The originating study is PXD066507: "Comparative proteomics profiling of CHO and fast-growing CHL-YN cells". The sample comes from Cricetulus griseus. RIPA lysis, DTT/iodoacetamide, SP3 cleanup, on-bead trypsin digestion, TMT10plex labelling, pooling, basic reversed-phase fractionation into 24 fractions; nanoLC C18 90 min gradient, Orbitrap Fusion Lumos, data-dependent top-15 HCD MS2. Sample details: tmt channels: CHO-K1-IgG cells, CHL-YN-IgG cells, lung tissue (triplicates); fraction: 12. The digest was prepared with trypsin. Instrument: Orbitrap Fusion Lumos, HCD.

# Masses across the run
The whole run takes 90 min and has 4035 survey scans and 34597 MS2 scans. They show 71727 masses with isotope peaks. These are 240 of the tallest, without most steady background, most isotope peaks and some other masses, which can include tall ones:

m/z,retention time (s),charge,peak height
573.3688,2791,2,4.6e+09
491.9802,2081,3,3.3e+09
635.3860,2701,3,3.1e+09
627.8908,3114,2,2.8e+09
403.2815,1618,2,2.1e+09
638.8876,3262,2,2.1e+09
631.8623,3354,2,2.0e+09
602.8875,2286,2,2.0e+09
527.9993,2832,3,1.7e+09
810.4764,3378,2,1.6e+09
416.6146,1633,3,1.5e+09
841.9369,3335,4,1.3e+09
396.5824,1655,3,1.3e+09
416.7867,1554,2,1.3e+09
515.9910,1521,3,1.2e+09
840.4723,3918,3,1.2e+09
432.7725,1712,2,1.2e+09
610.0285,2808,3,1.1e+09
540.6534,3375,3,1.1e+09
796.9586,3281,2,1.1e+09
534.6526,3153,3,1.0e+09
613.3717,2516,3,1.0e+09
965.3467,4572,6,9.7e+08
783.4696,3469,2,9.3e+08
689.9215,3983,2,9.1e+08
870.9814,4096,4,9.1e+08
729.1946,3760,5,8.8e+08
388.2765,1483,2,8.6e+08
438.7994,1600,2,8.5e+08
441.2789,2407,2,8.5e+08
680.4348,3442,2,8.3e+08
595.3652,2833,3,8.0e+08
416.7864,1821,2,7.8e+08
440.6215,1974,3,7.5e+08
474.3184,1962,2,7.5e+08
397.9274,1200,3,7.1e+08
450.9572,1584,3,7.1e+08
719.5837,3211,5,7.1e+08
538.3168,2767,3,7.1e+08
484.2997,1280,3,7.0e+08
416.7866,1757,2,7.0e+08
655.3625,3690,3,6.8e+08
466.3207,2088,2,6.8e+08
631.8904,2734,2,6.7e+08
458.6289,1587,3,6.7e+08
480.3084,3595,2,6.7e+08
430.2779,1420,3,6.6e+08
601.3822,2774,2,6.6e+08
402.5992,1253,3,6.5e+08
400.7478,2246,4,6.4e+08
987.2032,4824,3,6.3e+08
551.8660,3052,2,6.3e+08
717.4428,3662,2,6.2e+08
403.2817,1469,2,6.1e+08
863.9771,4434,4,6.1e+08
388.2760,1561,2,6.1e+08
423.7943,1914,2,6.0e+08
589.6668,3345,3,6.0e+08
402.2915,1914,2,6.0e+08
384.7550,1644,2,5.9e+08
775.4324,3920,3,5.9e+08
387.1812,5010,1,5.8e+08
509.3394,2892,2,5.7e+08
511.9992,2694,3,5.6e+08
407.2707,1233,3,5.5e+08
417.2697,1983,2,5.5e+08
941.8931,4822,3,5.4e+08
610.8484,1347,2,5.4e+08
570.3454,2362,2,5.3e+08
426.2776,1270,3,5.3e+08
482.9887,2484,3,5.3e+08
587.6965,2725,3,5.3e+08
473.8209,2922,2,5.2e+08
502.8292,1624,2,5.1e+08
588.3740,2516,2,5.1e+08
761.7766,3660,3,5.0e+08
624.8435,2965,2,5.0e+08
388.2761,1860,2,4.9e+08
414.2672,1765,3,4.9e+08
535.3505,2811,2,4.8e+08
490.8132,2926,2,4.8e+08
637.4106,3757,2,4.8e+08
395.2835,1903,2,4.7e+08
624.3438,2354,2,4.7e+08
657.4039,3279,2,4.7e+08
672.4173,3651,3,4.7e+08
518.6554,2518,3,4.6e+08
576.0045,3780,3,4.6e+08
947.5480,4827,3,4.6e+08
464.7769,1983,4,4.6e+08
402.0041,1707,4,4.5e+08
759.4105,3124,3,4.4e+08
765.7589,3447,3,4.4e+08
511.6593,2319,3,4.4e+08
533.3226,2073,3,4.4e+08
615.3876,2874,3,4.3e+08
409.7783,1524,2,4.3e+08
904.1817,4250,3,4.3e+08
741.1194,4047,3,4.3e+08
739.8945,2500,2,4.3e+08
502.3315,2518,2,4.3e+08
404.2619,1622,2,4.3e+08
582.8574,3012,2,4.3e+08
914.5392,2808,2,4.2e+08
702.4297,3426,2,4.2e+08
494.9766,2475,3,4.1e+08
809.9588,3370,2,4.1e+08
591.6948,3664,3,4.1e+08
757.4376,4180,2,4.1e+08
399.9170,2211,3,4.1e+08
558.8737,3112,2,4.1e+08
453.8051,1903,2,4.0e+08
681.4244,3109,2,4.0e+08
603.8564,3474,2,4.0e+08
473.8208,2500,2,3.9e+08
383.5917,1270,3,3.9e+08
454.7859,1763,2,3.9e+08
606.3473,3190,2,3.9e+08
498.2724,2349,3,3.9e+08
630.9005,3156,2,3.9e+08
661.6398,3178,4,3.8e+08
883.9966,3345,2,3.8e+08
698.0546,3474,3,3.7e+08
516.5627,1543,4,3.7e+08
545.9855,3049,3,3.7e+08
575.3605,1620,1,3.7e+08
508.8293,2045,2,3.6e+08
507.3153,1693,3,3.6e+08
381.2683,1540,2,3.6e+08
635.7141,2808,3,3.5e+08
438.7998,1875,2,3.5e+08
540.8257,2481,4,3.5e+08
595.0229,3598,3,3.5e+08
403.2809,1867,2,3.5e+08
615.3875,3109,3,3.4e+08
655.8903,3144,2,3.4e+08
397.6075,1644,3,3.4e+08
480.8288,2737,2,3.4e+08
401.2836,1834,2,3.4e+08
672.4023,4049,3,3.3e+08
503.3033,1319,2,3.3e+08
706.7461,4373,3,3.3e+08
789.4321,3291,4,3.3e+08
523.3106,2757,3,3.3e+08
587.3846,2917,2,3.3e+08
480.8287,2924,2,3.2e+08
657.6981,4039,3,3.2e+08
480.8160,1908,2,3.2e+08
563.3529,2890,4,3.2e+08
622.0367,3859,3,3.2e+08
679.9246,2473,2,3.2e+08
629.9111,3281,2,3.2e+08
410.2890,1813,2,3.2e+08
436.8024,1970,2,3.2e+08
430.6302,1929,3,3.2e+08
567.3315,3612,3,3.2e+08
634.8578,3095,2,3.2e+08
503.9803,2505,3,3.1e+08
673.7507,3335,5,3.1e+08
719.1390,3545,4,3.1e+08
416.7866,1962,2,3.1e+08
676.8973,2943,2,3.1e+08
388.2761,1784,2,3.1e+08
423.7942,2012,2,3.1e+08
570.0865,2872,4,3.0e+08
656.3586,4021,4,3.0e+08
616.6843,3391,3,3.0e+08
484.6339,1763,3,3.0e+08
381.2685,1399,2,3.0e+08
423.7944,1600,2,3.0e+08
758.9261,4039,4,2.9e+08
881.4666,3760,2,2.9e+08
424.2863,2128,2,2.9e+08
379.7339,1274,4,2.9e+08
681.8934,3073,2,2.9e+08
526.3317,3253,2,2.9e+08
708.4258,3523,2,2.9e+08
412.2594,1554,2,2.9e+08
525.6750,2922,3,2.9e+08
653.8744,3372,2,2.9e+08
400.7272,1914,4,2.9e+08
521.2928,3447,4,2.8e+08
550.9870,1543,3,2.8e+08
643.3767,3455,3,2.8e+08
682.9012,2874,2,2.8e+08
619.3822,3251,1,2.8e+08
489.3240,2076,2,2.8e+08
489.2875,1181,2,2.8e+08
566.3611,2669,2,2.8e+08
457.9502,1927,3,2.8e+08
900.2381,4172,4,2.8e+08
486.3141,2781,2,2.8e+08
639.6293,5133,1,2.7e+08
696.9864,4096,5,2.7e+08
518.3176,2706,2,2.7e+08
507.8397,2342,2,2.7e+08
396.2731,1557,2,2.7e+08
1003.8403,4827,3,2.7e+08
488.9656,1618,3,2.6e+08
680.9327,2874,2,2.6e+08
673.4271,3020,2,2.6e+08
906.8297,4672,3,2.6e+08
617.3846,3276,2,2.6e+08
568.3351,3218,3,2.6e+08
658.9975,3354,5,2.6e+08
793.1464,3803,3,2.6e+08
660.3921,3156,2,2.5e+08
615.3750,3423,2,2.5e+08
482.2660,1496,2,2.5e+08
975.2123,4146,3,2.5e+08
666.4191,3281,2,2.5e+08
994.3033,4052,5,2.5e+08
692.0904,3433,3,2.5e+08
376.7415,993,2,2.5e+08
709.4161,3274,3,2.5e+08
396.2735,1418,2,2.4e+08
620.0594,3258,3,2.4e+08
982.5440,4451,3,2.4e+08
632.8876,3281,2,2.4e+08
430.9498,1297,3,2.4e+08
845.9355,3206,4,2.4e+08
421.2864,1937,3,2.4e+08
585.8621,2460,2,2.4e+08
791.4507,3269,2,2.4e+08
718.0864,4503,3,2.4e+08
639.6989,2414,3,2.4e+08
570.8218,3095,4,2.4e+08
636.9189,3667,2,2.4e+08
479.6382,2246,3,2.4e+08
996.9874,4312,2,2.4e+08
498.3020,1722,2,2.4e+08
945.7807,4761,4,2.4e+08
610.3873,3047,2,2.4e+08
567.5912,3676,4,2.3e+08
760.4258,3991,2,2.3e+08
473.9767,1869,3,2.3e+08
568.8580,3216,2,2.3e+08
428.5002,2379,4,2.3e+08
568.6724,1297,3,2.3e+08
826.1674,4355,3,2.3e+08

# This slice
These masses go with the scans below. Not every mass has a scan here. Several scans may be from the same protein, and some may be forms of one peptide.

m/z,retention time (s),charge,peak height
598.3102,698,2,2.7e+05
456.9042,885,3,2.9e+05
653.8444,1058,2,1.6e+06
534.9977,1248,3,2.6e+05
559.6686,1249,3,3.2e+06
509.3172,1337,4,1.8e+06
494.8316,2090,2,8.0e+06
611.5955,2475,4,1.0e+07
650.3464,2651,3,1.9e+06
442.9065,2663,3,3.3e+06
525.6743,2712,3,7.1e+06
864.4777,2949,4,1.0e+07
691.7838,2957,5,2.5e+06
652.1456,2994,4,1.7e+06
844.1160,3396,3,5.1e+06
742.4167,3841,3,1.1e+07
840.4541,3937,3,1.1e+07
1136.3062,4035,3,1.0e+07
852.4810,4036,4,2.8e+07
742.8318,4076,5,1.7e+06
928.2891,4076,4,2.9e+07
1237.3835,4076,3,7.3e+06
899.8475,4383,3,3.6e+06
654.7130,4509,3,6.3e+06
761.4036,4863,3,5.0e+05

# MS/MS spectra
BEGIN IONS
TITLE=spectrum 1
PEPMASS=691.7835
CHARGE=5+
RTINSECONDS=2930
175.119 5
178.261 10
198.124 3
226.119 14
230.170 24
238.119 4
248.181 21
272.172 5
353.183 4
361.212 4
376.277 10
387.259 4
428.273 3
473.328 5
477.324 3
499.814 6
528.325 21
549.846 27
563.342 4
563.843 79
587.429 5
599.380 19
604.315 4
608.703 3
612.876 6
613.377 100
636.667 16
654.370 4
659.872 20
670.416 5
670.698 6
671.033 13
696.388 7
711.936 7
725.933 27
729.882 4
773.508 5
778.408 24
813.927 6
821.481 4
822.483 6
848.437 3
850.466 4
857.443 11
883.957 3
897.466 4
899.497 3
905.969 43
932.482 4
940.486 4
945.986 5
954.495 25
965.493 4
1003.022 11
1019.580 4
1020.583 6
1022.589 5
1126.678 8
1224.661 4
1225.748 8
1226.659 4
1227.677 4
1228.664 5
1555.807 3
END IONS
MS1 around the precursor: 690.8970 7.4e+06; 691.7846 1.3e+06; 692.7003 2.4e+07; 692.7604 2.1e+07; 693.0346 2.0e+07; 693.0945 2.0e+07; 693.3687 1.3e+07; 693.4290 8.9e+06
Potential peptides:
* [TMT6plex]-K[TMT6plex]WPQGAVPQPPPSAPATTEVTTTPERPR	very strong, 99%
Assignments: y1 (175.119) | y2 (272.172) | y3 (428.273) | y5 (654.370) | y13^2+ (729.882) | y14 (1555.807) | y14^2+ (778.408) | y15^2+ (813.927) | y16^2+ (857.443) | y17^2+ (905.969) | y17^3+ (604.315) | y18^2+ (954.495) | y18^3+ (636.667) | y19^2+ (1003.022) | b1 (587.429) | b2 (773.508) | b2^2+ (387.259) | b4^2+ (499.814) | b5^2+ (528.325) | b6 (1126.678) | b6^2+ (563.843) | b7 (1225.748) | b7^2+ (613.377) | b9^2+ (725.933) | y8-17 (940.486) | y16-18^2+ (848.437) | y18-17^2+ (945.986) | internal PQ-28 (198.124) | internal PQ (226.119) | internal PPSA (353.183) | cleaved tag (230.170)

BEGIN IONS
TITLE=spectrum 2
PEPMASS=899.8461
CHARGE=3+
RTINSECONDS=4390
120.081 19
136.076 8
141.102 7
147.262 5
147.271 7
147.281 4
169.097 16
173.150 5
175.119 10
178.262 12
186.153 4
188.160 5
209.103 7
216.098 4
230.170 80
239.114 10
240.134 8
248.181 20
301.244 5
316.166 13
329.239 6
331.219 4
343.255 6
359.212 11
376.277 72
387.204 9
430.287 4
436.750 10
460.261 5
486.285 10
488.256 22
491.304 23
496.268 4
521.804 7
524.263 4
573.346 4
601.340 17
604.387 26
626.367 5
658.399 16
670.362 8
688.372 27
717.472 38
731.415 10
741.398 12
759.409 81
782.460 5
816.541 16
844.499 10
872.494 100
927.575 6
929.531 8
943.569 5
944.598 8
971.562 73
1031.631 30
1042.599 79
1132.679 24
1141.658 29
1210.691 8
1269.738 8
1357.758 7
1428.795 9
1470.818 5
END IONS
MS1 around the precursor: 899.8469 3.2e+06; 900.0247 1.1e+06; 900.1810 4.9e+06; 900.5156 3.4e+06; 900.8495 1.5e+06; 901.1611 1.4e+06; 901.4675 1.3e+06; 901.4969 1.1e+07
Potential peptides:
* [TMT6plex]-EELSALVAPAFAHTSQVLIDK[TMT6plex]	very strong, 99%
Assignments: y1 (376.277) | y2 (491.304) | y3 (604.387) | y4 (717.472) | y5 (816.541) | y6 (944.598) | y7 (1031.631) | y8 (1132.679) | y9 (1269.738) | b1 (359.212) | b2 (488.256) | b3 (601.340) | b4 (688.372) | b5 (759.409) | b6 (872.494) | b7 (971.562) | b8 (1042.599) | b10 (1210.691) | b11 (1357.758) | b12 (1428.795) | y6-17 (927.575) | y9-18^2+ (626.367) | y11-17 (1470.818) | b4-18 (670.362) | b5-18 (741.398) | a1 (331.219) | a2 (460.261) | a3 (573.346) | a5 (731.415) | a6 (844.499) | a7 (943.569) | internal AP-28 (141.102) | internal AP (169.097) | internal AH (209.103) | internal SQ (216.098) | internal HT (239.114) | internal APA (240.134) | internal PAF (316.166) | internal APAF (387.204) | internal PAFAH (524.263) | immonium F (120.081) | cleaved tag (230.170)

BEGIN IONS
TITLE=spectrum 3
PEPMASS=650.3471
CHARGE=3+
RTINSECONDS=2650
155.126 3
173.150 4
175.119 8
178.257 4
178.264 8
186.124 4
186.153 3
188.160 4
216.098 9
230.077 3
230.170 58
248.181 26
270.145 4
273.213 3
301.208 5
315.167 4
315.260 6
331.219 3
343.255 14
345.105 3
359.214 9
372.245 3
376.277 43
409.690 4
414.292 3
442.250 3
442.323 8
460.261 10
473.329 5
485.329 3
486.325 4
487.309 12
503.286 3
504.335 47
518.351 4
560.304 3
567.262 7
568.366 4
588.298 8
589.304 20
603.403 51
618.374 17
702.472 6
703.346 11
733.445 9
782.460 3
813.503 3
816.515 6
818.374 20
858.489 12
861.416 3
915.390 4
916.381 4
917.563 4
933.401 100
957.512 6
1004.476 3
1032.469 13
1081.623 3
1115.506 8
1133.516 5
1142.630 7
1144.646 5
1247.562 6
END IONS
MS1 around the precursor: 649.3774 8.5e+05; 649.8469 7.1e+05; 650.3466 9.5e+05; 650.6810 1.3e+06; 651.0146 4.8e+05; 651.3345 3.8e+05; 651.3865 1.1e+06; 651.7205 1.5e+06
Potential peptides:
* [TMT6plex]-ETENDDVTNVVQK[TMT6plex]	very strong, 99%
Assignments: y1 (376.277) | y2 (504.335) | y3 (603.403) | y4 (702.472) | y5 (816.515) | y6 (917.563) | b1 (359.214) | b2 (460.261) | b3 (589.304) | b4 (703.346) | b5 (818.374) | b6 (933.401) | b7 (1032.469) | b8 (1133.516) | b9 (1247.562) | y2-18 (486.325) | y2-17 (487.309) | b2-18 (442.250) | b6-18 (915.390) | b6-17 (916.381) | b8-18 (1115.506) | a1 (331.219) | a7 (1004.476) | internal TN (216.098) | internal ND (230.077) | internal VTN (315.167) | internal NDD (345.105) | cleaved tag (230.170)

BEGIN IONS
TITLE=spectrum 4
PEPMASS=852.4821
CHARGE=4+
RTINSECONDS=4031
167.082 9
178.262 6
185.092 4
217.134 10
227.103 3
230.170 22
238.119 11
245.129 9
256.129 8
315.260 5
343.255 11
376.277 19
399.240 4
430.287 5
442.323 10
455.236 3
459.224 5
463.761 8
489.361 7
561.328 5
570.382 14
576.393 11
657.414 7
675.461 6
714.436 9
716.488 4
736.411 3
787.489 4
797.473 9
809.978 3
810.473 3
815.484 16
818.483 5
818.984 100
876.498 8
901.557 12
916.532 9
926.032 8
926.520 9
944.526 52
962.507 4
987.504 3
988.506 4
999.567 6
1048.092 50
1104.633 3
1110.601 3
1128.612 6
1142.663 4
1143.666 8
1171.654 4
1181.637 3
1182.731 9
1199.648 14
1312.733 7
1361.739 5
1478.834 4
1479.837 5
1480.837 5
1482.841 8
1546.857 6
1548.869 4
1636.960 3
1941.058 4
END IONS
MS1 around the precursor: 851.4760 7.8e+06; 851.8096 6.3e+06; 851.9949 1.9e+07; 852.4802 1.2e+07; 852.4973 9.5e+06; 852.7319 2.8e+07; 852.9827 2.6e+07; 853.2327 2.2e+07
Potential peptides:
* [TMT6plex]-LVQSGTEPSALPFVDPNSRPLAPEVSIK[TMT6plex]	very strong, 99%
Assignments: y1 (376.277) | y2 (489.361) | y3 (576.393) | y4 (675.461) | y6 (901.557) | y9 (1182.731) | y13 (1636.960) | y13^2+ (818.984) | y14^2+ (876.498) | y15^2+ (926.032) | y16^2+ (999.567) | y17^2+ (1048.092) | y18^2+ (1104.633) | b1 (343.255) | b2 (442.323) | b3 (570.382) | b4 (657.414) | b5 (714.436) | b6 (815.484) | b7 (944.526) | b9 (1128.612) | b10 (1199.648) | b11 (1312.733) | y13-18^2+ (809.978) | y13-17^2+ (810.473) | b6-18 (797.473) | b7-18 (926.520) | b9-18 (1110.601) | b10-18 (1181.637) | a1 (315.260) | a6 (787.489) | a7 (916.532) | a10 (1171.654) | internal PS-18 (167.082) | internal PS (185.092) | internal PF-28 (217.134) | internal EP (227.103) | internal PSA-18 (238.119) | internal PF (245.129) | internal PSA (256.129) | internal PNSR (455.236) | internal PFVD (459.224) | cleaved tag (230.170)

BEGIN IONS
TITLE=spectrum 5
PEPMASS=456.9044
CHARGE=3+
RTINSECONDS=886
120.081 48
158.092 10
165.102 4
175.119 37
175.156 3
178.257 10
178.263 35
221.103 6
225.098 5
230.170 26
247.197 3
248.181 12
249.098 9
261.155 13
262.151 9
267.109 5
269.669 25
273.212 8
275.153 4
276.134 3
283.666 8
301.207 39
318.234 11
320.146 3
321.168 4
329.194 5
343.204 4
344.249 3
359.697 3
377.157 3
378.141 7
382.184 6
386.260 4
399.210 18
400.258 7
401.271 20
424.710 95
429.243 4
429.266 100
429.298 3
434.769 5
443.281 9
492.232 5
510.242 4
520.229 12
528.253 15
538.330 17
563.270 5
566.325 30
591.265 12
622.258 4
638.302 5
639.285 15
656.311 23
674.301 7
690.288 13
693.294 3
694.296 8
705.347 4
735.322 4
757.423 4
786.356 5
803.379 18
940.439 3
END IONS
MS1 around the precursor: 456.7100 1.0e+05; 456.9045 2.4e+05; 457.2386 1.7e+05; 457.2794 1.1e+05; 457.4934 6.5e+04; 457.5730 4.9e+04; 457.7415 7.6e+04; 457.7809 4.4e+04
Potential peptides:
* [TMT6plex]-AQHFQEHSR	very strong, 99%
Assignments: y1 (175.119) | y2 (262.151) | y3 (399.210) | y4 (528.253) | y5 (656.311) | y6 (803.379) | y7 (940.439) | b1 (301.207) | b2 (429.266) | b3 (566.325) | b3^2+ (283.666) | y1-17 (158.092) | y3-17 (382.184) | y4-18 (510.242) | y5-18 (638.302) | y5-17 (639.285) | y5-17^2+ (320.146) | y6-17 (786.356) | b3-17^2+ (275.153) | a1 (273.212) | a2 (401.271) | a3 (538.330) | internal HS (225.098) | internal EH-18 (249.098) | internal EH (267.109) | internal FQ (276.134) | immonium F (120.081) | cleaved tag (230.170)

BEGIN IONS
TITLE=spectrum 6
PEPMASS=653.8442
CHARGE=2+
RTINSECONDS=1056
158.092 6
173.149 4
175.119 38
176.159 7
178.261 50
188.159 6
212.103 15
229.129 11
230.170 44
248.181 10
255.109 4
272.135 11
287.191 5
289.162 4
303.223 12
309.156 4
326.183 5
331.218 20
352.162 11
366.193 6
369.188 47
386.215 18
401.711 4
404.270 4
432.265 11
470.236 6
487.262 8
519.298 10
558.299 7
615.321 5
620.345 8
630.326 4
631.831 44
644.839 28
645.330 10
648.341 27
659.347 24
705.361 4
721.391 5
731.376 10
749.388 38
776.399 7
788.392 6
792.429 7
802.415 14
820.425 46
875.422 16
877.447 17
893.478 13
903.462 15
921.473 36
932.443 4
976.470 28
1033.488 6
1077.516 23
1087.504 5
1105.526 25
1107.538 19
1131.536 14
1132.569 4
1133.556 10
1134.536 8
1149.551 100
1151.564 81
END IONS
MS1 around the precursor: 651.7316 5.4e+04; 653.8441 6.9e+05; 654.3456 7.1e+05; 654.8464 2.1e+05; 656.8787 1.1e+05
Potential peptides:
* [TMT6plex]-TTSETATPNR	very strong, 99%
Assignments: y1 (175.119) | y2 (289.162) | y3 (386.215) | y4 (487.262) | y5 (558.299) | y6 (659.347) | y7 (788.392) | y8 (875.422) | y9 (976.470) | b1 (331.218) | b2 (432.265) | b3 (519.298) | b4 (648.341) | b5 (749.388) | b6 (820.425) | b7 (921.473) | b9 (1132.569) | y1-17 (158.092) | y2-17 (272.135) | y3-17 (369.188) | y4-17 (470.236) | b4-18 (630.326) | b5-18 (731.376) | b6-18 (802.415) | b7-18 (903.462) | a1 (303.223) | a2 (404.270) | a4 (620.345) | a5 (721.391) | a6 (792.429) | a7 (893.478) | precursor-18^2+ (644.839) | precursor-17^2+ (645.330) | internal PN (212.103) | cleaved tag (230.170)

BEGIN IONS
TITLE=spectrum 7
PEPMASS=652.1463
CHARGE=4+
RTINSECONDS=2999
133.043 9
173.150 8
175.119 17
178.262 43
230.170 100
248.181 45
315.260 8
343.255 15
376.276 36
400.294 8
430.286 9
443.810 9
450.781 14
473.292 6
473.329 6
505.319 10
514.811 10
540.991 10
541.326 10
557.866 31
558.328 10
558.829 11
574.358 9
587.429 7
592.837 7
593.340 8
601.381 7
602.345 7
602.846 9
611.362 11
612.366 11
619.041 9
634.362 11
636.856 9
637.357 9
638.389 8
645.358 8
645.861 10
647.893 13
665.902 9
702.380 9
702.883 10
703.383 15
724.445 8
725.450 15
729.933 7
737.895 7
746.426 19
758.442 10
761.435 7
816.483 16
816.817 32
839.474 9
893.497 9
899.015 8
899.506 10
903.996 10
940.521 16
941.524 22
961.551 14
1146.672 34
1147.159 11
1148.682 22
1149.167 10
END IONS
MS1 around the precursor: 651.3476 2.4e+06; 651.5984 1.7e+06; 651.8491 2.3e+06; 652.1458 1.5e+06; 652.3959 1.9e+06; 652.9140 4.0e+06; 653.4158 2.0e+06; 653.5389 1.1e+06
Potential peptides:
* [TMT6plex]-LK[TMT6plex]VSLDSEQGVK[TMT6plex]EEK[TMT6plex]	very strong, 99%
Assignments: y1 (376.276) | y2 (505.319) | y3 (634.362) | y6^2+ (574.358) | y7^2+ (638.389) | y9^2+ (746.426) | y12^2+ (903.996) | b1 (343.255) | b3^2+ (400.294) | b4^2+ (443.810) | b6^2+ (557.866) | b7^2+ (601.381) | b8^2+ (665.902) | b9^2+ (729.933) | b10^2+ (758.442) | a1 (315.260) | precursor-17^4+ (647.893) | cleaved tag (230.170)
Likely also present: [TMT6plex]-K[TMT6plex]PTDGASSSNC[Carbamidomethyl]VTDISHLVR, 4+, precursor 651.35. Ions: y1 (175.119) | y5 (611.362) | y6 (724.445) | y7 (839.474) | y8 (940.521)

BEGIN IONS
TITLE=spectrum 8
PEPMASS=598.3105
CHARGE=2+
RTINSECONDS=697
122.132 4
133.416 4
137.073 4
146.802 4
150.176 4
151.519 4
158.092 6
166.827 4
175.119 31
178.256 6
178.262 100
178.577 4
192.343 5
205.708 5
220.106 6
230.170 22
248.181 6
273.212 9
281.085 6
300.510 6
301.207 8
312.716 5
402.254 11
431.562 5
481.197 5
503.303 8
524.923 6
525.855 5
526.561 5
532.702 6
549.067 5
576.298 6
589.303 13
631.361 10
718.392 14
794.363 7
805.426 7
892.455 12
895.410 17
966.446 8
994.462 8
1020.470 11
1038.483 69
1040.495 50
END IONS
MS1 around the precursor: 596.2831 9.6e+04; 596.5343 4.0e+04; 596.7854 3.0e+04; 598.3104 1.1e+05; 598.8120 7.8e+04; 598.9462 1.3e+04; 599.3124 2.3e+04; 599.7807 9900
Potential peptides:
* [TMT6plex]-ATTQSSSER	very strong, 99%
Assignments: y1 (175.119) | y7 (794.363) | y8 (895.410) | b1 (301.207) | b2 (402.254) | b3 (503.303) | b4 (631.361) | b5 (718.392) | b6 (805.426) | b7 (892.455) | y1-17 (158.092) | a1 (273.212) | precursor-18^2+ (589.303) | cleaved tag (230.170)

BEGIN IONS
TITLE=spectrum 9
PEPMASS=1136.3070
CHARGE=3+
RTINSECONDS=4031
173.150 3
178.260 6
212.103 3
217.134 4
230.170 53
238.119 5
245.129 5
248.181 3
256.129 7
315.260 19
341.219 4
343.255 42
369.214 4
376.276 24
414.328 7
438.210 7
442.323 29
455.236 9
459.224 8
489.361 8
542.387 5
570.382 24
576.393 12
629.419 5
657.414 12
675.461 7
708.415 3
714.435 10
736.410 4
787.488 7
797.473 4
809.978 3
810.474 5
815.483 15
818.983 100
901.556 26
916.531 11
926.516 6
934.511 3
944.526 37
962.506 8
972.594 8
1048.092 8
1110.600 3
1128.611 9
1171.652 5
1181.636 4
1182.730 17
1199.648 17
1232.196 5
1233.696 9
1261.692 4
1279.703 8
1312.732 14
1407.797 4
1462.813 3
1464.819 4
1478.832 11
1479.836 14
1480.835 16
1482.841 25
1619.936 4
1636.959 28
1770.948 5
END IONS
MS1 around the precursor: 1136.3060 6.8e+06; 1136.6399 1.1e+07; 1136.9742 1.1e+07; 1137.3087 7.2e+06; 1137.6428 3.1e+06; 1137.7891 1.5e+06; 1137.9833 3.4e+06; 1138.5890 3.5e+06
The same neutral mass as scan 4, at another charge and at about the same time. The peaks in common include that scan's y2, y3, y4, y6, y9, y13, y13^2+ and y17^2+.
Potential peptides:
* [TMT6plex]-LVQSGTEPSALPFVDPNSRPLAPEVSIK[TMT6plex]	very strong, 99%
Assignments: y1 (376.276) | y2 (489.361) | y3 (576.393) | y4 (675.461) | y6 (901.556) | y7 (972.594) | y9 (1182.730) | y13 (1636.959) | y13^2+ (818.983) | y17^2+ (1048.092) | y21^2+ (1232.196) | b1 (343.255) | b2 (442.323) | b3 (570.382) | b4 (657.414) | b5 (714.435) | b6 (815.483) | b7 (944.526) | b9 (1128.611) | b10 (1199.648) | b11 (1312.732) | b15 (1770.948) | y13-17 (1619.936) | y13-18^2+ (809.978) | y13-17^2+ (810.474) | b6-18 (797.473) | b7-18 (926.516) | b9-18 (1110.600) | b10-18 (1181.636) | a1 (315.260) | a2 (414.328) | a3 (542.387) | a4 (629.419) | a6 (787.488) | a7 (916.531) | a10 (1171.652) | internal PN (212.103) | internal PF-28 (217.134) | internal PSA-18 (238.119) | internal PF (245.129) | internal PSA (256.129) | internal PSAL (369.214) | internal PNSR (455.236) | internal PFVD (459.224) | cleaved tag (230.170)

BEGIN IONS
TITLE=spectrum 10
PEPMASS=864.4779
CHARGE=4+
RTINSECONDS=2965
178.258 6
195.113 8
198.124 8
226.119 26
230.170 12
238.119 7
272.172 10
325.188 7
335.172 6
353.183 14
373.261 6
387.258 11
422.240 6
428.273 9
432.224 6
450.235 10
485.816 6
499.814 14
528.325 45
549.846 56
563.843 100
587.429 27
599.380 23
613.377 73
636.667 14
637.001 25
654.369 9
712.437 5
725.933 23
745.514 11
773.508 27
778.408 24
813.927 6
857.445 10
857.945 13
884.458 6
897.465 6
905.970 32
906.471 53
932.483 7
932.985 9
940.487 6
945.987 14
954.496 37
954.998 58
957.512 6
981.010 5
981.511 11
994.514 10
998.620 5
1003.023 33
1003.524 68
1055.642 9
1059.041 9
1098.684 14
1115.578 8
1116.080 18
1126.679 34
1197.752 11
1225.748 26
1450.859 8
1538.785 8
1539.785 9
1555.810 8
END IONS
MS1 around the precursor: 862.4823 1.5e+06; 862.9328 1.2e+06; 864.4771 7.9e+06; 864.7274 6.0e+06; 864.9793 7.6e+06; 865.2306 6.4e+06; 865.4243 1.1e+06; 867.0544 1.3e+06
The same neutral mass as scan 1, at another charge. Recurring here: that scan's y14, y14^2+, y15^2+, y16^2+, y17^2+, y18^2+, y18^3+ and y19^2+.
Potential peptides:
* [TMT6plex]-K[TMT6plex]WPQGAVPQPPPSAPATTEVTTTPERPR	very strong, 99%
Assignments: y2 (272.172) | y3 (428.273) | y5 (654.369) | y8 (957.512) | y14 (1555.810) | y14^2+ (778.408) | y15^2+ (813.927) | y16^2+ (857.445) | y17^2+ (905.970) | y18^2+ (954.496) | y18^3+ (636.667) | y19^2+ (1003.023) | y21^2+ (1115.578) | b1 (587.429) | b2 (773.508) | b2^2+ (387.258) | b4 (998.620) | b4^2+ (499.814) | b5 (1055.642) | b5^2+ (528.325) | b6 (1126.679) | b6^2+ (563.843) | b7 (1225.748) | b7^2+ (613.377) | b9 (1450.859) | b9^2+ (725.933) | y8-17 (940.487) | y14-17 (1538.785) | y17-17^2+ (897.465) | y18-17^2+ (945.987) | y19-17^2+ (994.514) | a2 (745.514) | a6 (1098.684) | a7 (1197.752) | internal PP (195.113) | internal PQ-28 (198.124) | internal PQ (226.119) | internal VPQ (325.188) | internal PPSA (353.183) | internal VPQP (422.240) | internal PPPSA (450.235) | cleaved tag (230.170) | y18^3+ iso1 (637.001) | y16^2+ iso1 (857.945) | y17^2+ iso1 (906.471) | y18^2+ iso1 (954.998) | y19^2+ iso1 (1003.524) | y21^2+ iso1 (1116.080) | y14-17 iso1 (1539.785)

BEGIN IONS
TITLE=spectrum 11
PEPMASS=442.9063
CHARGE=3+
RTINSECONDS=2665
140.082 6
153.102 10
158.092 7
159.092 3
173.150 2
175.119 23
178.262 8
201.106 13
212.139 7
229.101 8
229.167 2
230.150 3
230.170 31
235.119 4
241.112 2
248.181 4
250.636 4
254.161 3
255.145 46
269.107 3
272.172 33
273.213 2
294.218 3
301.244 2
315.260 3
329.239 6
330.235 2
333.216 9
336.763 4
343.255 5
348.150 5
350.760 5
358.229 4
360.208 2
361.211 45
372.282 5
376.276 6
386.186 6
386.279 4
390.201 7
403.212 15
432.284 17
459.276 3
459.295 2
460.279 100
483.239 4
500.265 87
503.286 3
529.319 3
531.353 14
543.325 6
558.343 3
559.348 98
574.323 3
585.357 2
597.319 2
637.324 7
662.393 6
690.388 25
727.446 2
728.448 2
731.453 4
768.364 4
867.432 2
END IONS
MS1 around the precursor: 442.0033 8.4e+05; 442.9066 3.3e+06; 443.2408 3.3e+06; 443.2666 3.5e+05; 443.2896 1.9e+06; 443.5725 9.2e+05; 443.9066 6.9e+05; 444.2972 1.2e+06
Potential peptides:
* [TMT6plex]-MVVMHPMPR	very strong, 99%
Assignments: y1 (175.119) | y2 (272.172) | y3 (403.212) | y4 (500.265) | y4^2+ (250.636) | y5 (637.324) | y6 (768.364) | y7 (867.432) | b1 (361.211) | b2 (460.279) | b3 (559.348) | b4 (690.388) | y1-17 (158.092) | y2-18 (254.161) | y2-17 (255.145) | y3-17 (386.186) | y4-17 (483.239) | a1 (333.216) | a2 (432.284) | a3 (531.353) | a4 (662.393) | internal PM-28 (201.106) | internal PM (229.101) | internal HP (235.119) | internal MH-28 (241.112) | internal MH (269.107) | cleaved tag (230.170)

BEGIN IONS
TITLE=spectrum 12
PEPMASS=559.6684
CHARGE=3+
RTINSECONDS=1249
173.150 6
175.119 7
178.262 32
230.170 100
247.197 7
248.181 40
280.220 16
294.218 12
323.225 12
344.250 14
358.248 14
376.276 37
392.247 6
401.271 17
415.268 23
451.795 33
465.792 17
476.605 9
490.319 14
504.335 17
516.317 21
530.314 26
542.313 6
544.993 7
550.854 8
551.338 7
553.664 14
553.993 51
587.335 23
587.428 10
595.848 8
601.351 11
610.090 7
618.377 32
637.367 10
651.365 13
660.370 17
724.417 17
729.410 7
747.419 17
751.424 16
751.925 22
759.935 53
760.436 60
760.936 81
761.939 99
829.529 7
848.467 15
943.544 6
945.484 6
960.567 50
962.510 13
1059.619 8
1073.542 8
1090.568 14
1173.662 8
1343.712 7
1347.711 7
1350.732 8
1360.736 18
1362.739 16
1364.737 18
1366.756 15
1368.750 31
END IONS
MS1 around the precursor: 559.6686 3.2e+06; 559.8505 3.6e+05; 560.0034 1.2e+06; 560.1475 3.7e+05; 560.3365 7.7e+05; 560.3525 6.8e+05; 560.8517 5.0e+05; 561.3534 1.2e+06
Potential peptides:
* [TMT6plex]-K[TMT6plex]QNTENQK[TMT6plex]	very strong, 99%
Assignments: y1 (376.276) | y2 (504.335) | y3 (618.377) | y4 (747.419) | y5 (848.467) | y6 (962.510) | y7 (1090.568) | b1 (587.428) | b1^2+ (294.218) | b2^2+ (358.248) | b3 (829.529) | b3^2+ (415.268) | b4^2+ (465.792) | b5 (1059.619) | b5^2+ (530.314) | b6 (1173.662) | b6^2+ (587.335) | b7^2+ (651.365) | y3-17 (601.351) | y4-18 (729.410) | y6-17 (945.484) | y7-17 (1073.542) | precursor-18^3+ (553.664) | precursor-17^3+ (553.993) | cleaved tag (230.170)

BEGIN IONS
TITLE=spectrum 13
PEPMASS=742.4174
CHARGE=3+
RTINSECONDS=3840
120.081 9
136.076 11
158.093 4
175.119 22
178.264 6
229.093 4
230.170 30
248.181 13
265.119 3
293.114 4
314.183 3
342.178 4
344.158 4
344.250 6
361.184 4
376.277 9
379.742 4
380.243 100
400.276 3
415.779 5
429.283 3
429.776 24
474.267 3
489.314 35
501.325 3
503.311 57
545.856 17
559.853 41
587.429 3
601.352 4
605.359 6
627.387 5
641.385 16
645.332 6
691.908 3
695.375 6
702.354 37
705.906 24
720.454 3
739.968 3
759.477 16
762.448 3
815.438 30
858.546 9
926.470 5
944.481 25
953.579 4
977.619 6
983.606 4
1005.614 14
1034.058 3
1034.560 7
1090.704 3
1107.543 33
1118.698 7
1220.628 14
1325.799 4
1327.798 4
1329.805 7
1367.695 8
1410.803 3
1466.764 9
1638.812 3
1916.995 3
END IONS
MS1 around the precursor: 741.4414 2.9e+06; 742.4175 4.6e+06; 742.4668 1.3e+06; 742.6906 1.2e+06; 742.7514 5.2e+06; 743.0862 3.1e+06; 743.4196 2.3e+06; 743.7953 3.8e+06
Potential peptides:
* [TMT6plex]-K[TMT6plex]GDVFLYEIGGNIGER	very strong, 99%
Assignments: y1 (175.119) | y3 (361.184) | y4 (474.267) | y6 (645.332) | y7 (702.354) | y8 (815.438) | y9 (944.481) | y10 (1107.543) | y11 (1220.628) | y12 (1367.695) | y13 (1466.764) | y15 (1638.812) | b1 (587.429) | b3 (759.477) | b3^2+ (380.243) | b4 (858.546) | b4^2+ (429.776) | b5 (1005.614) | b5^2+ (503.311) | b6 (1118.698) | b6^2+ (559.853) | b7^2+ (641.385) | b8 (1410.803) | b8^2+ (705.906) | b9^2+ (762.448) | y1-17 (158.093) | y3-17 (344.158) | y9-18 (926.470) | a5 (977.619) | a6 (1090.704) | internal GGN (229.093) | internal YE-28 (265.119) | internal YE (293.114) | internal IGGN (342.178) | immonium F (120.081) | immonium Y (136.076) | cleaved tag (230.170)

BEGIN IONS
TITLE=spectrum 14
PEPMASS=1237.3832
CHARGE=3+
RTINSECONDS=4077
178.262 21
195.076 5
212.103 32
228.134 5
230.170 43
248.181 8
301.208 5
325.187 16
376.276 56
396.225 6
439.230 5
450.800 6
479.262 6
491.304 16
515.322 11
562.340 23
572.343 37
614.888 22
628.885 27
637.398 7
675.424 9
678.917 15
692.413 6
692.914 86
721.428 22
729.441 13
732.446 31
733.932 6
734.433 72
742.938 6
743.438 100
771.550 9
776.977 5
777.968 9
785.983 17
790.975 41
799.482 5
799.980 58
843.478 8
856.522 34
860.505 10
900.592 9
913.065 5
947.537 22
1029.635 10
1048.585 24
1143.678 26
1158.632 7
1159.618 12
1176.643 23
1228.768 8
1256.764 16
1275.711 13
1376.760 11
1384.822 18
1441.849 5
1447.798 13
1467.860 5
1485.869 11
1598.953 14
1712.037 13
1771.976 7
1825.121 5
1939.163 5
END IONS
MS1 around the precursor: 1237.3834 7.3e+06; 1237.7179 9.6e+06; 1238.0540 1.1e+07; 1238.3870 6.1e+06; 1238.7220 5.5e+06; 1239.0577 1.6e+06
Potential peptides:
* [TMT6plex]-ALK[TMT6plex]EENIQTLLINPNIATVQTSQGLADK[TMT6plex]	very strong, 99%
Assignments: y1 (376.276) | y2 (491.304) | y3 (562.340) | y4 (675.424) | y5 (732.446) | y6 (860.505) | y7 (947.537) | y8 (1048.585) | y9 (1176.643) | y10 (1275.711) | y11 (1376.760) | y12 (1447.798) | y15 (1771.976) | b1 (301.208) | b3 (771.550) | b4 (900.592) | b4^2+ (450.800) | b5 (1029.635) | b5^2+ (515.322) | b6 (1143.678) | b6^2+ (572.343) | b7 (1256.764) | b7^2+ (628.885) | b8 (1384.822) | b8^2+ (692.914) | b9 (1485.869) | b9^2+ (743.438) | b10 (1598.953) | b10^2+ (799.980) | b11 (1712.037) | b11^2+ (856.522) | b12 (1825.121) | b12^2+ (913.065) | b13 (1939.163) | y6-17 (843.478) | y9-18 (1158.632) | y9-17 (1159.618) | b9-18 (1467.860) | b9-18^2+ (734.433) | b10-18^2+ (790.975) | a7 (1228.768) | internal NP (212.103) | internal NI (228.134) | internal INP (325.187) | internal PNIA (396.225) | internal INPN (439.230) | cleaved tag (230.170)

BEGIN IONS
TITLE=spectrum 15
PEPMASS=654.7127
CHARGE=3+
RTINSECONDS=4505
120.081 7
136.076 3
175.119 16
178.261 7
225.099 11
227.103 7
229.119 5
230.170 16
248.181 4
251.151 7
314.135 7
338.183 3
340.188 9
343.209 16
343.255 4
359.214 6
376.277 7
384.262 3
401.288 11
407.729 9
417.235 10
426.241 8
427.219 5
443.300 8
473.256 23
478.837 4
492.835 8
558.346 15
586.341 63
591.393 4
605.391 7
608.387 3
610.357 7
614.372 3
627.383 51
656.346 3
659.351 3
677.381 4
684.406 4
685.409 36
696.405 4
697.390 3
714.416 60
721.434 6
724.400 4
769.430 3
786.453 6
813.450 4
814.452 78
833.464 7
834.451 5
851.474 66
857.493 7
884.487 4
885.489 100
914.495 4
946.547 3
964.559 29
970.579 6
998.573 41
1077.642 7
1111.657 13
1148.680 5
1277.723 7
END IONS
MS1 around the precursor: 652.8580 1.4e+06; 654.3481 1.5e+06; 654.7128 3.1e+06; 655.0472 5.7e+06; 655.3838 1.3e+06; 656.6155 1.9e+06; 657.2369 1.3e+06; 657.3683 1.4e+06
Potential peptides:
* [TMT6plex]-ENIVEAIIHSPELIR	very strong, 99%
Assignments: y1 (175.119) | y3 (401.288) | y5 (627.383) | y6 (714.416) | y7 (851.474) | y7^2+ (426.241) | y8 (964.559) | y9 (1077.642) | y10 (1148.680) | y11 (1277.723) | b1 (359.214) | b2 (473.256) | b3 (586.341) | b4 (685.409) | b5 (814.452) | b6 (885.489) | b7 (998.573) | b8 (1111.657) | y3-17 (384.262) | y5-17 (610.357) | y6-18 (696.405) | y6-17 (697.390) | y7-18 (833.464) | y7-17 (834.451) | y7-18^2+ (417.235) | y8-18 (946.547) | a3 (558.346) | a5 (786.453) | a6 (857.493) | a7 (970.579) | internal HS (225.099) | internal PE (227.103) | internal VE (229.119) | internal IH (251.151) | internal SPE (314.135) | internal IHS (338.183) | internal PEL (340.188) | internal SPEL (427.219) | cleaved tag (230.170)

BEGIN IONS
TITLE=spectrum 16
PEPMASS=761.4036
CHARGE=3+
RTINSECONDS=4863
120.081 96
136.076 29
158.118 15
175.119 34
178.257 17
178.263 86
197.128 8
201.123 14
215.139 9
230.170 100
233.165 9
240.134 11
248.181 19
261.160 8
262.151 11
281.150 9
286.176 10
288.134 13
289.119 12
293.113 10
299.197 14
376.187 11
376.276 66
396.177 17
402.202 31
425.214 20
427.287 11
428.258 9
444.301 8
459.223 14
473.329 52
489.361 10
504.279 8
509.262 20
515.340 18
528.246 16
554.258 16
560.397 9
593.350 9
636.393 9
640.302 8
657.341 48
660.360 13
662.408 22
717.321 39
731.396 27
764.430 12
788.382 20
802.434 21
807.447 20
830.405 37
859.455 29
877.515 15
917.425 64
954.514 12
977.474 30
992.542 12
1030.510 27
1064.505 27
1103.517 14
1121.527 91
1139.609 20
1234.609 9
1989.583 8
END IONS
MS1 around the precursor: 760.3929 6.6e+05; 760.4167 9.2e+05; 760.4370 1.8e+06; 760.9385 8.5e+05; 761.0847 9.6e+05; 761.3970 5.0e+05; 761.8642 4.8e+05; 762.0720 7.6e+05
Potential peptides:
* [TMT6plex]-AGPSDMELLFDIFLETVR	very strong, 99%
Assignments: y1 (175.119) | y4 (504.279) | y6 (764.430) | y7 (877.515) | y8 (992.542) | y9 (1139.609) | b5 (657.341) | b6 (788.382) | b7 (917.425) | b8 (1030.510) | a3 (427.287) | internal LFD (376.187) | immonium F (120.081) | cleaved tag (230.170)

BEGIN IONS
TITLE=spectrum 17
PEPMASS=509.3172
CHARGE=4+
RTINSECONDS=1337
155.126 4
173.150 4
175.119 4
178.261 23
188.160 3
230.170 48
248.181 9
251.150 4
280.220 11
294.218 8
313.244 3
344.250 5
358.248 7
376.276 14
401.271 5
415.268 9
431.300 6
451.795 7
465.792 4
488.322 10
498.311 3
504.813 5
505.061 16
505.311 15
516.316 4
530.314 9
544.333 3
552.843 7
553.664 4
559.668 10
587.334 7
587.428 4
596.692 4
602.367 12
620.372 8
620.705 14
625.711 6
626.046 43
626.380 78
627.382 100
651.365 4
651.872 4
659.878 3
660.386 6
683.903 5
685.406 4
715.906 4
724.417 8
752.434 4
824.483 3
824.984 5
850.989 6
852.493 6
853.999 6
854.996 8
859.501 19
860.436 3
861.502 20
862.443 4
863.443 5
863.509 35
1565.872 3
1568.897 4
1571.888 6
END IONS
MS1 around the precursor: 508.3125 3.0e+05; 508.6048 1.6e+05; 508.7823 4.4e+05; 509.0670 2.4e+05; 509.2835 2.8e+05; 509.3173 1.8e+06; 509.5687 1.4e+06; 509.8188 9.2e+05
Compared with scan 12, this peptide measures about 357.26 Da heavier. Recurring here: scan 12's b1^2+, b2^2+, b3^2+, b4^2+, b5^2+, b6^2+, b7^2+ and y1.
Potential peptides:
* [TMT6plex]-K[TMT6plex]QNTENQK[TMT6plex]K[TMT6plex]	very strong, 99%
Assignments: y1 (376.276) | y3^2+ (431.300) | y4^2+ (488.322) | y5^2+ (552.843) | y7^2+ (660.386) | y8^2+ (724.417) | b1 (587.428) | b1^2+ (294.218) | b2^2+ (358.248) | b3^2+ (415.268) | b4^2+ (465.792) | b5^2+ (530.314) | b6^2+ (587.334) | b7^2+ (651.365) | b8^3+ (553.664) | y5-17^2+ (544.333) | y7-17^2+ (651.872) | y8-17^2+ (715.906) | precursor-18^4+ (504.813) | precursor-17^4+ (505.061) | cleaved tag (230.170) | precursor-17^4+ iso1 (505.311)

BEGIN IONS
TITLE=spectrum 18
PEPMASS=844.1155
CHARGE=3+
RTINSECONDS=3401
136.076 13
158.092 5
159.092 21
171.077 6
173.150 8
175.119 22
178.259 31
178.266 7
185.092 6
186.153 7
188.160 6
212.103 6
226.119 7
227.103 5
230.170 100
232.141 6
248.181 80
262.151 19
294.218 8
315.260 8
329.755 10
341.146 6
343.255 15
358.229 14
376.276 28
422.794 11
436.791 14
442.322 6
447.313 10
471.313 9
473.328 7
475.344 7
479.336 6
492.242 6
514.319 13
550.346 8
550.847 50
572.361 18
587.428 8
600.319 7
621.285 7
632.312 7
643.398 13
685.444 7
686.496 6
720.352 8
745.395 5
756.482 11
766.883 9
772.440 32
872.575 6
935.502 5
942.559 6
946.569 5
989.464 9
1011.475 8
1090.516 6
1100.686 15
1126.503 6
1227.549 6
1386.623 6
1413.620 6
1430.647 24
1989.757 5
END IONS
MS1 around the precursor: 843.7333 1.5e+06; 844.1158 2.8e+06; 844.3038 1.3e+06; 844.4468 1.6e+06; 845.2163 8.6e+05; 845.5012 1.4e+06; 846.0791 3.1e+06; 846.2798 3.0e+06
Potential peptides:
* [TMT6plex]-K[TMT6plex]VWLDPNETN[Deamidated]EIANANSR	strong, 90%
Assignments: y1 (175.119) | y2 (262.151) | y6 (632.312) | y7 (745.395) | y9 (989.464) | y10 (1090.516) | y13 (1430.647) | b1 (587.428) | b1^2+ (294.218) | b2 (686.496) | b3 (872.575) | b3^2+ (436.791) | b5 (1100.686) | b5^2+ (550.847) | y1-17 (158.092) | y13-17 (1413.620) | internal PNE (341.146) | immonium W (159.092) | cleaved tag (230.170)

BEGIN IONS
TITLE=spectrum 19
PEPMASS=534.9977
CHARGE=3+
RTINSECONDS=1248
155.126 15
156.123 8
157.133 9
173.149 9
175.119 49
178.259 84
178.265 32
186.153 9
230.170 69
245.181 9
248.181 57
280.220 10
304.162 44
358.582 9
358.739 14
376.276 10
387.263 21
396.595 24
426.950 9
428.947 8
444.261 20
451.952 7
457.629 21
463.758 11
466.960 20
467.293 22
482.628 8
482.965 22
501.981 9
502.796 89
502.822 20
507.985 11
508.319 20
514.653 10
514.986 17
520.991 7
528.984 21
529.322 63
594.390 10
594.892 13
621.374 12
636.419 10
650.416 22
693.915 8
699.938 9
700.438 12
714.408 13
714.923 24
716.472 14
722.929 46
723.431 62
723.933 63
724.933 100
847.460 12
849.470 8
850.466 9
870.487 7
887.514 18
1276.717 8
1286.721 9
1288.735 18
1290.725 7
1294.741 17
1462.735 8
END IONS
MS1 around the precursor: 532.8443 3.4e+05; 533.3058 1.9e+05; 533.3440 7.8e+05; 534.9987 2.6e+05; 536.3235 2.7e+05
Potential peptides:
* [TMT6plex]-K[TMT6plex]EPK[TMT6plex]EER	moderate, 80%
* something unlisted	very weak, 20%
Assignments: y1 (175.119) | y2 (304.162) | y5 (887.514) | y5^2+ (444.261) | b2 (716.472) | b2^2+ (358.739) | b5^2+ (650.416) | y5-17 (870.487) | precursor-17^3+ (529.322) | cleaved tag (230.170)

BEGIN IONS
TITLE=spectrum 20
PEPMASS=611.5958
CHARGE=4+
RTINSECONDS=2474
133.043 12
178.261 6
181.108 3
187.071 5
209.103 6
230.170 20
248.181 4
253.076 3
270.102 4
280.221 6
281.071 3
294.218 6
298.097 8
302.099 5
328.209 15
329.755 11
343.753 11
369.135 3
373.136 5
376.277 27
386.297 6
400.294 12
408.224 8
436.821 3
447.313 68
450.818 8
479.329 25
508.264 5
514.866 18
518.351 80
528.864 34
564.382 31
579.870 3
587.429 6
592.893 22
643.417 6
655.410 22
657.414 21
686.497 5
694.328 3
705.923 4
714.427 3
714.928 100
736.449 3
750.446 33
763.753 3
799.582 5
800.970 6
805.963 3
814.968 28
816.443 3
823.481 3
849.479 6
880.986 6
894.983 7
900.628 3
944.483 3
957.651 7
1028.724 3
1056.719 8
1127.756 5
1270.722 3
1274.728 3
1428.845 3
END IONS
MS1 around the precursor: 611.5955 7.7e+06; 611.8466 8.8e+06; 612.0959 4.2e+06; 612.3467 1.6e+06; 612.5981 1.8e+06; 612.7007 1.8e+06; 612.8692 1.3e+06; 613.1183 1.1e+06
Potential peptides:
* [TMT6plex]-K[TMT6plex]VLTGVAGEDAEC[Carbamidomethyl]HAAK[TMT6plex]	very strong, 99%
Assignments: y1 (376.277) | y2 (447.313) | y3 (518.351) | y4 (655.410) | y4^2+ (328.209) | y5^2+ (408.224) | y6 (944.483) | y7^2+ (508.264) | y11^2+ (694.328) | b1 (587.429) | b1^2+ (294.218) | b2 (686.497) | b2^2+ (343.753) | b3 (799.582) | b3^2+ (400.294) | b4 (900.628) | b4^2+ (450.818) | b5 (957.651) | b5^2+ (479.329) | b6 (1056.719) | b6^2+ (528.864) | b7 (1127.756) | b7^2+ (564.382) | b8^2+ (592.893) | b9^2+ (657.414) | b10 (1428.845) | b10^2+ (714.928) | b11^2+ (750.446) | b12^2+ (814.968) | b13^2+ (894.983) | b10-18^2+ (705.923) | b12-18^2+ (805.963) | a6 (1028.724) | internal HA-28 (181.108) | internal GE (187.071) | internal HA (209.103) | internal C[Carbamidomethyl]H-28 (270.102) | internal C[Carbamidomethyl]H (298.097) | internal GED (302.099) | internal C[Carbamidomethyl]HA (369.135) | internal AGED (373.136) | immonium C(cam) (133.043) | cleaved tag (230.170)

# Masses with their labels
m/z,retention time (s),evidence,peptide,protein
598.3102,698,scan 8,[TMT6plex]-ATTQSSSER,Myom2
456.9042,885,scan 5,[TMT6plex]-AQHFQEHSR,"Propionyl-CoA carboxylase alpha chain, mitochondrial (G3HGS2)"
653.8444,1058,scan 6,[TMT6plex]-TTSETATPNR,Myom2
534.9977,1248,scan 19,[TMT6plex]-K[TMT6plex]EPK[TMT6plex]EER (uncertain),"DNA polymerase delta subunit 3 (A0A061IHA4), if the peptide is right"
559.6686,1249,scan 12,[TMT6plex]-K[TMT6plex]QNTENQK[TMT6plex],Rho GTPase-activating protein 18 (A0A8C2LG22)
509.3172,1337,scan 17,[TMT6plex]-K[TMT6plex]QNTENQK[TMT6plex]K[TMT6plex],Rho GTPase-activating protein 18 (A0A8C2LG22)
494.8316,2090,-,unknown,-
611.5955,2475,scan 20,[TMT6plex]-K[TMT6plex]VLTGVAGEDAEC[Carbamidomethyl]HAAK[TMT6plex],Ipo7
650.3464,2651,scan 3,[TMT6plex]-ETENDDVTNVVQK[TMT6plex],a variant or close relative of Ipo7
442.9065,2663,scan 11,[TMT6plex]-MVVMHPMPR,Multifunctional protein CAD (G3GXT2)
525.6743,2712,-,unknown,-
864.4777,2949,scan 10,[TMT6plex]-K[TMT6plex]WPQGAVPQPPPSAPATTEVTTTPERPR,Multifunctional protein CAD (G3GXT2)
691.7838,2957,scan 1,[TMT6plex]-K[TMT6plex]WPQGAVPQPPPSAPATTEVTTTPERPR,Multifunctional protein CAD (G3GXT2)
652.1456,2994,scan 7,[TMT6plex]-LK[TMT6plex]VSLDSEQGVK[TMT6plex]EEK[TMT6plex],DNA polymerase delta subunit 3 (A0A061IHA4)
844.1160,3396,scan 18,[TMT6plex]-K[TMT6plex]VWLDPNETN[Deamidated]EIANANSR,Rpl19
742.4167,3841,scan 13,[TMT6plex]-K[TMT6plex]GDVFLYEIGGNIGER,Rho GTPase-activating protein 18 (A0A8C2LG22)
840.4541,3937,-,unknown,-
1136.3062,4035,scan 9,[TMT6plex]-LVQSGTEPSALPFVDPNSRPLAPEVSIK[TMT6plex],Multifunctional protein CAD (G3GXT2)
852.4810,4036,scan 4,[TMT6plex]-LVQSGTEPSALPFVDPNSRPLAPEVSIK[TMT6plex],Multifunctional protein CAD (G3GXT2)
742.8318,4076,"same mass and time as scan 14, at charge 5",[TMT6plex]-ALK[TMT6plex]EENIQTLLINPNIATVQTSQGLADK[TMT6plex],Multifunctional protein CAD (G3GXT2)
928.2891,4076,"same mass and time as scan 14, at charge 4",[TMT6plex]-ALK[TMT6plex]EENIQTLLINPNIATVQTSQGLADK[TMT6plex],Multifunctional protein CAD (G3GXT2)
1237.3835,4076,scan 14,[TMT6plex]-ALK[TMT6plex]EENIQTLLINPNIATVQTSQGLADK[TMT6plex],Multifunctional protein CAD (G3GXT2)
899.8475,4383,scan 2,[TMT6plex]-EELSALVAPAFAHTSQVLIDK[TMT6plex],Multifunctional protein CAD (G3GXT2)
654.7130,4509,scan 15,[TMT6plex]-ENIVEAIIHSPELIR,Ipo7
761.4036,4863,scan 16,[TMT6plex]-AGPSDMELLFDIFLETVR,Multifunctional protein CAD (G3GXT2)

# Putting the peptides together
- Scans 1, 2, 4, 9, 10, 11, 14 and 16: 6 peptides of Multifunctional protein CAD (I79_002575, G3GXT2). These scans cover residues 138-165, 341-358, 422-449, 572-592, 1811-1838 and 2179-2187 of its 2225 residues.
- Scans 3, 15 and 20: 3 peptides of Importin-7 (Ipo7, G3I7Z8) or of its close relatives.
- Scans 6 and 8: 2 peptides of Myomesin-2 (Myom2, A0A9J7EX03). These scans cover residues 38-46 and 861-870 of its 1463 residues.
- Scans 12, 13 and 17: 3 peptides of Rho GTPase-activating protein 18 (LOC103158731, A0A8C2LG22). These scans cover residues 538-546 and 624-639 of its 666 residues.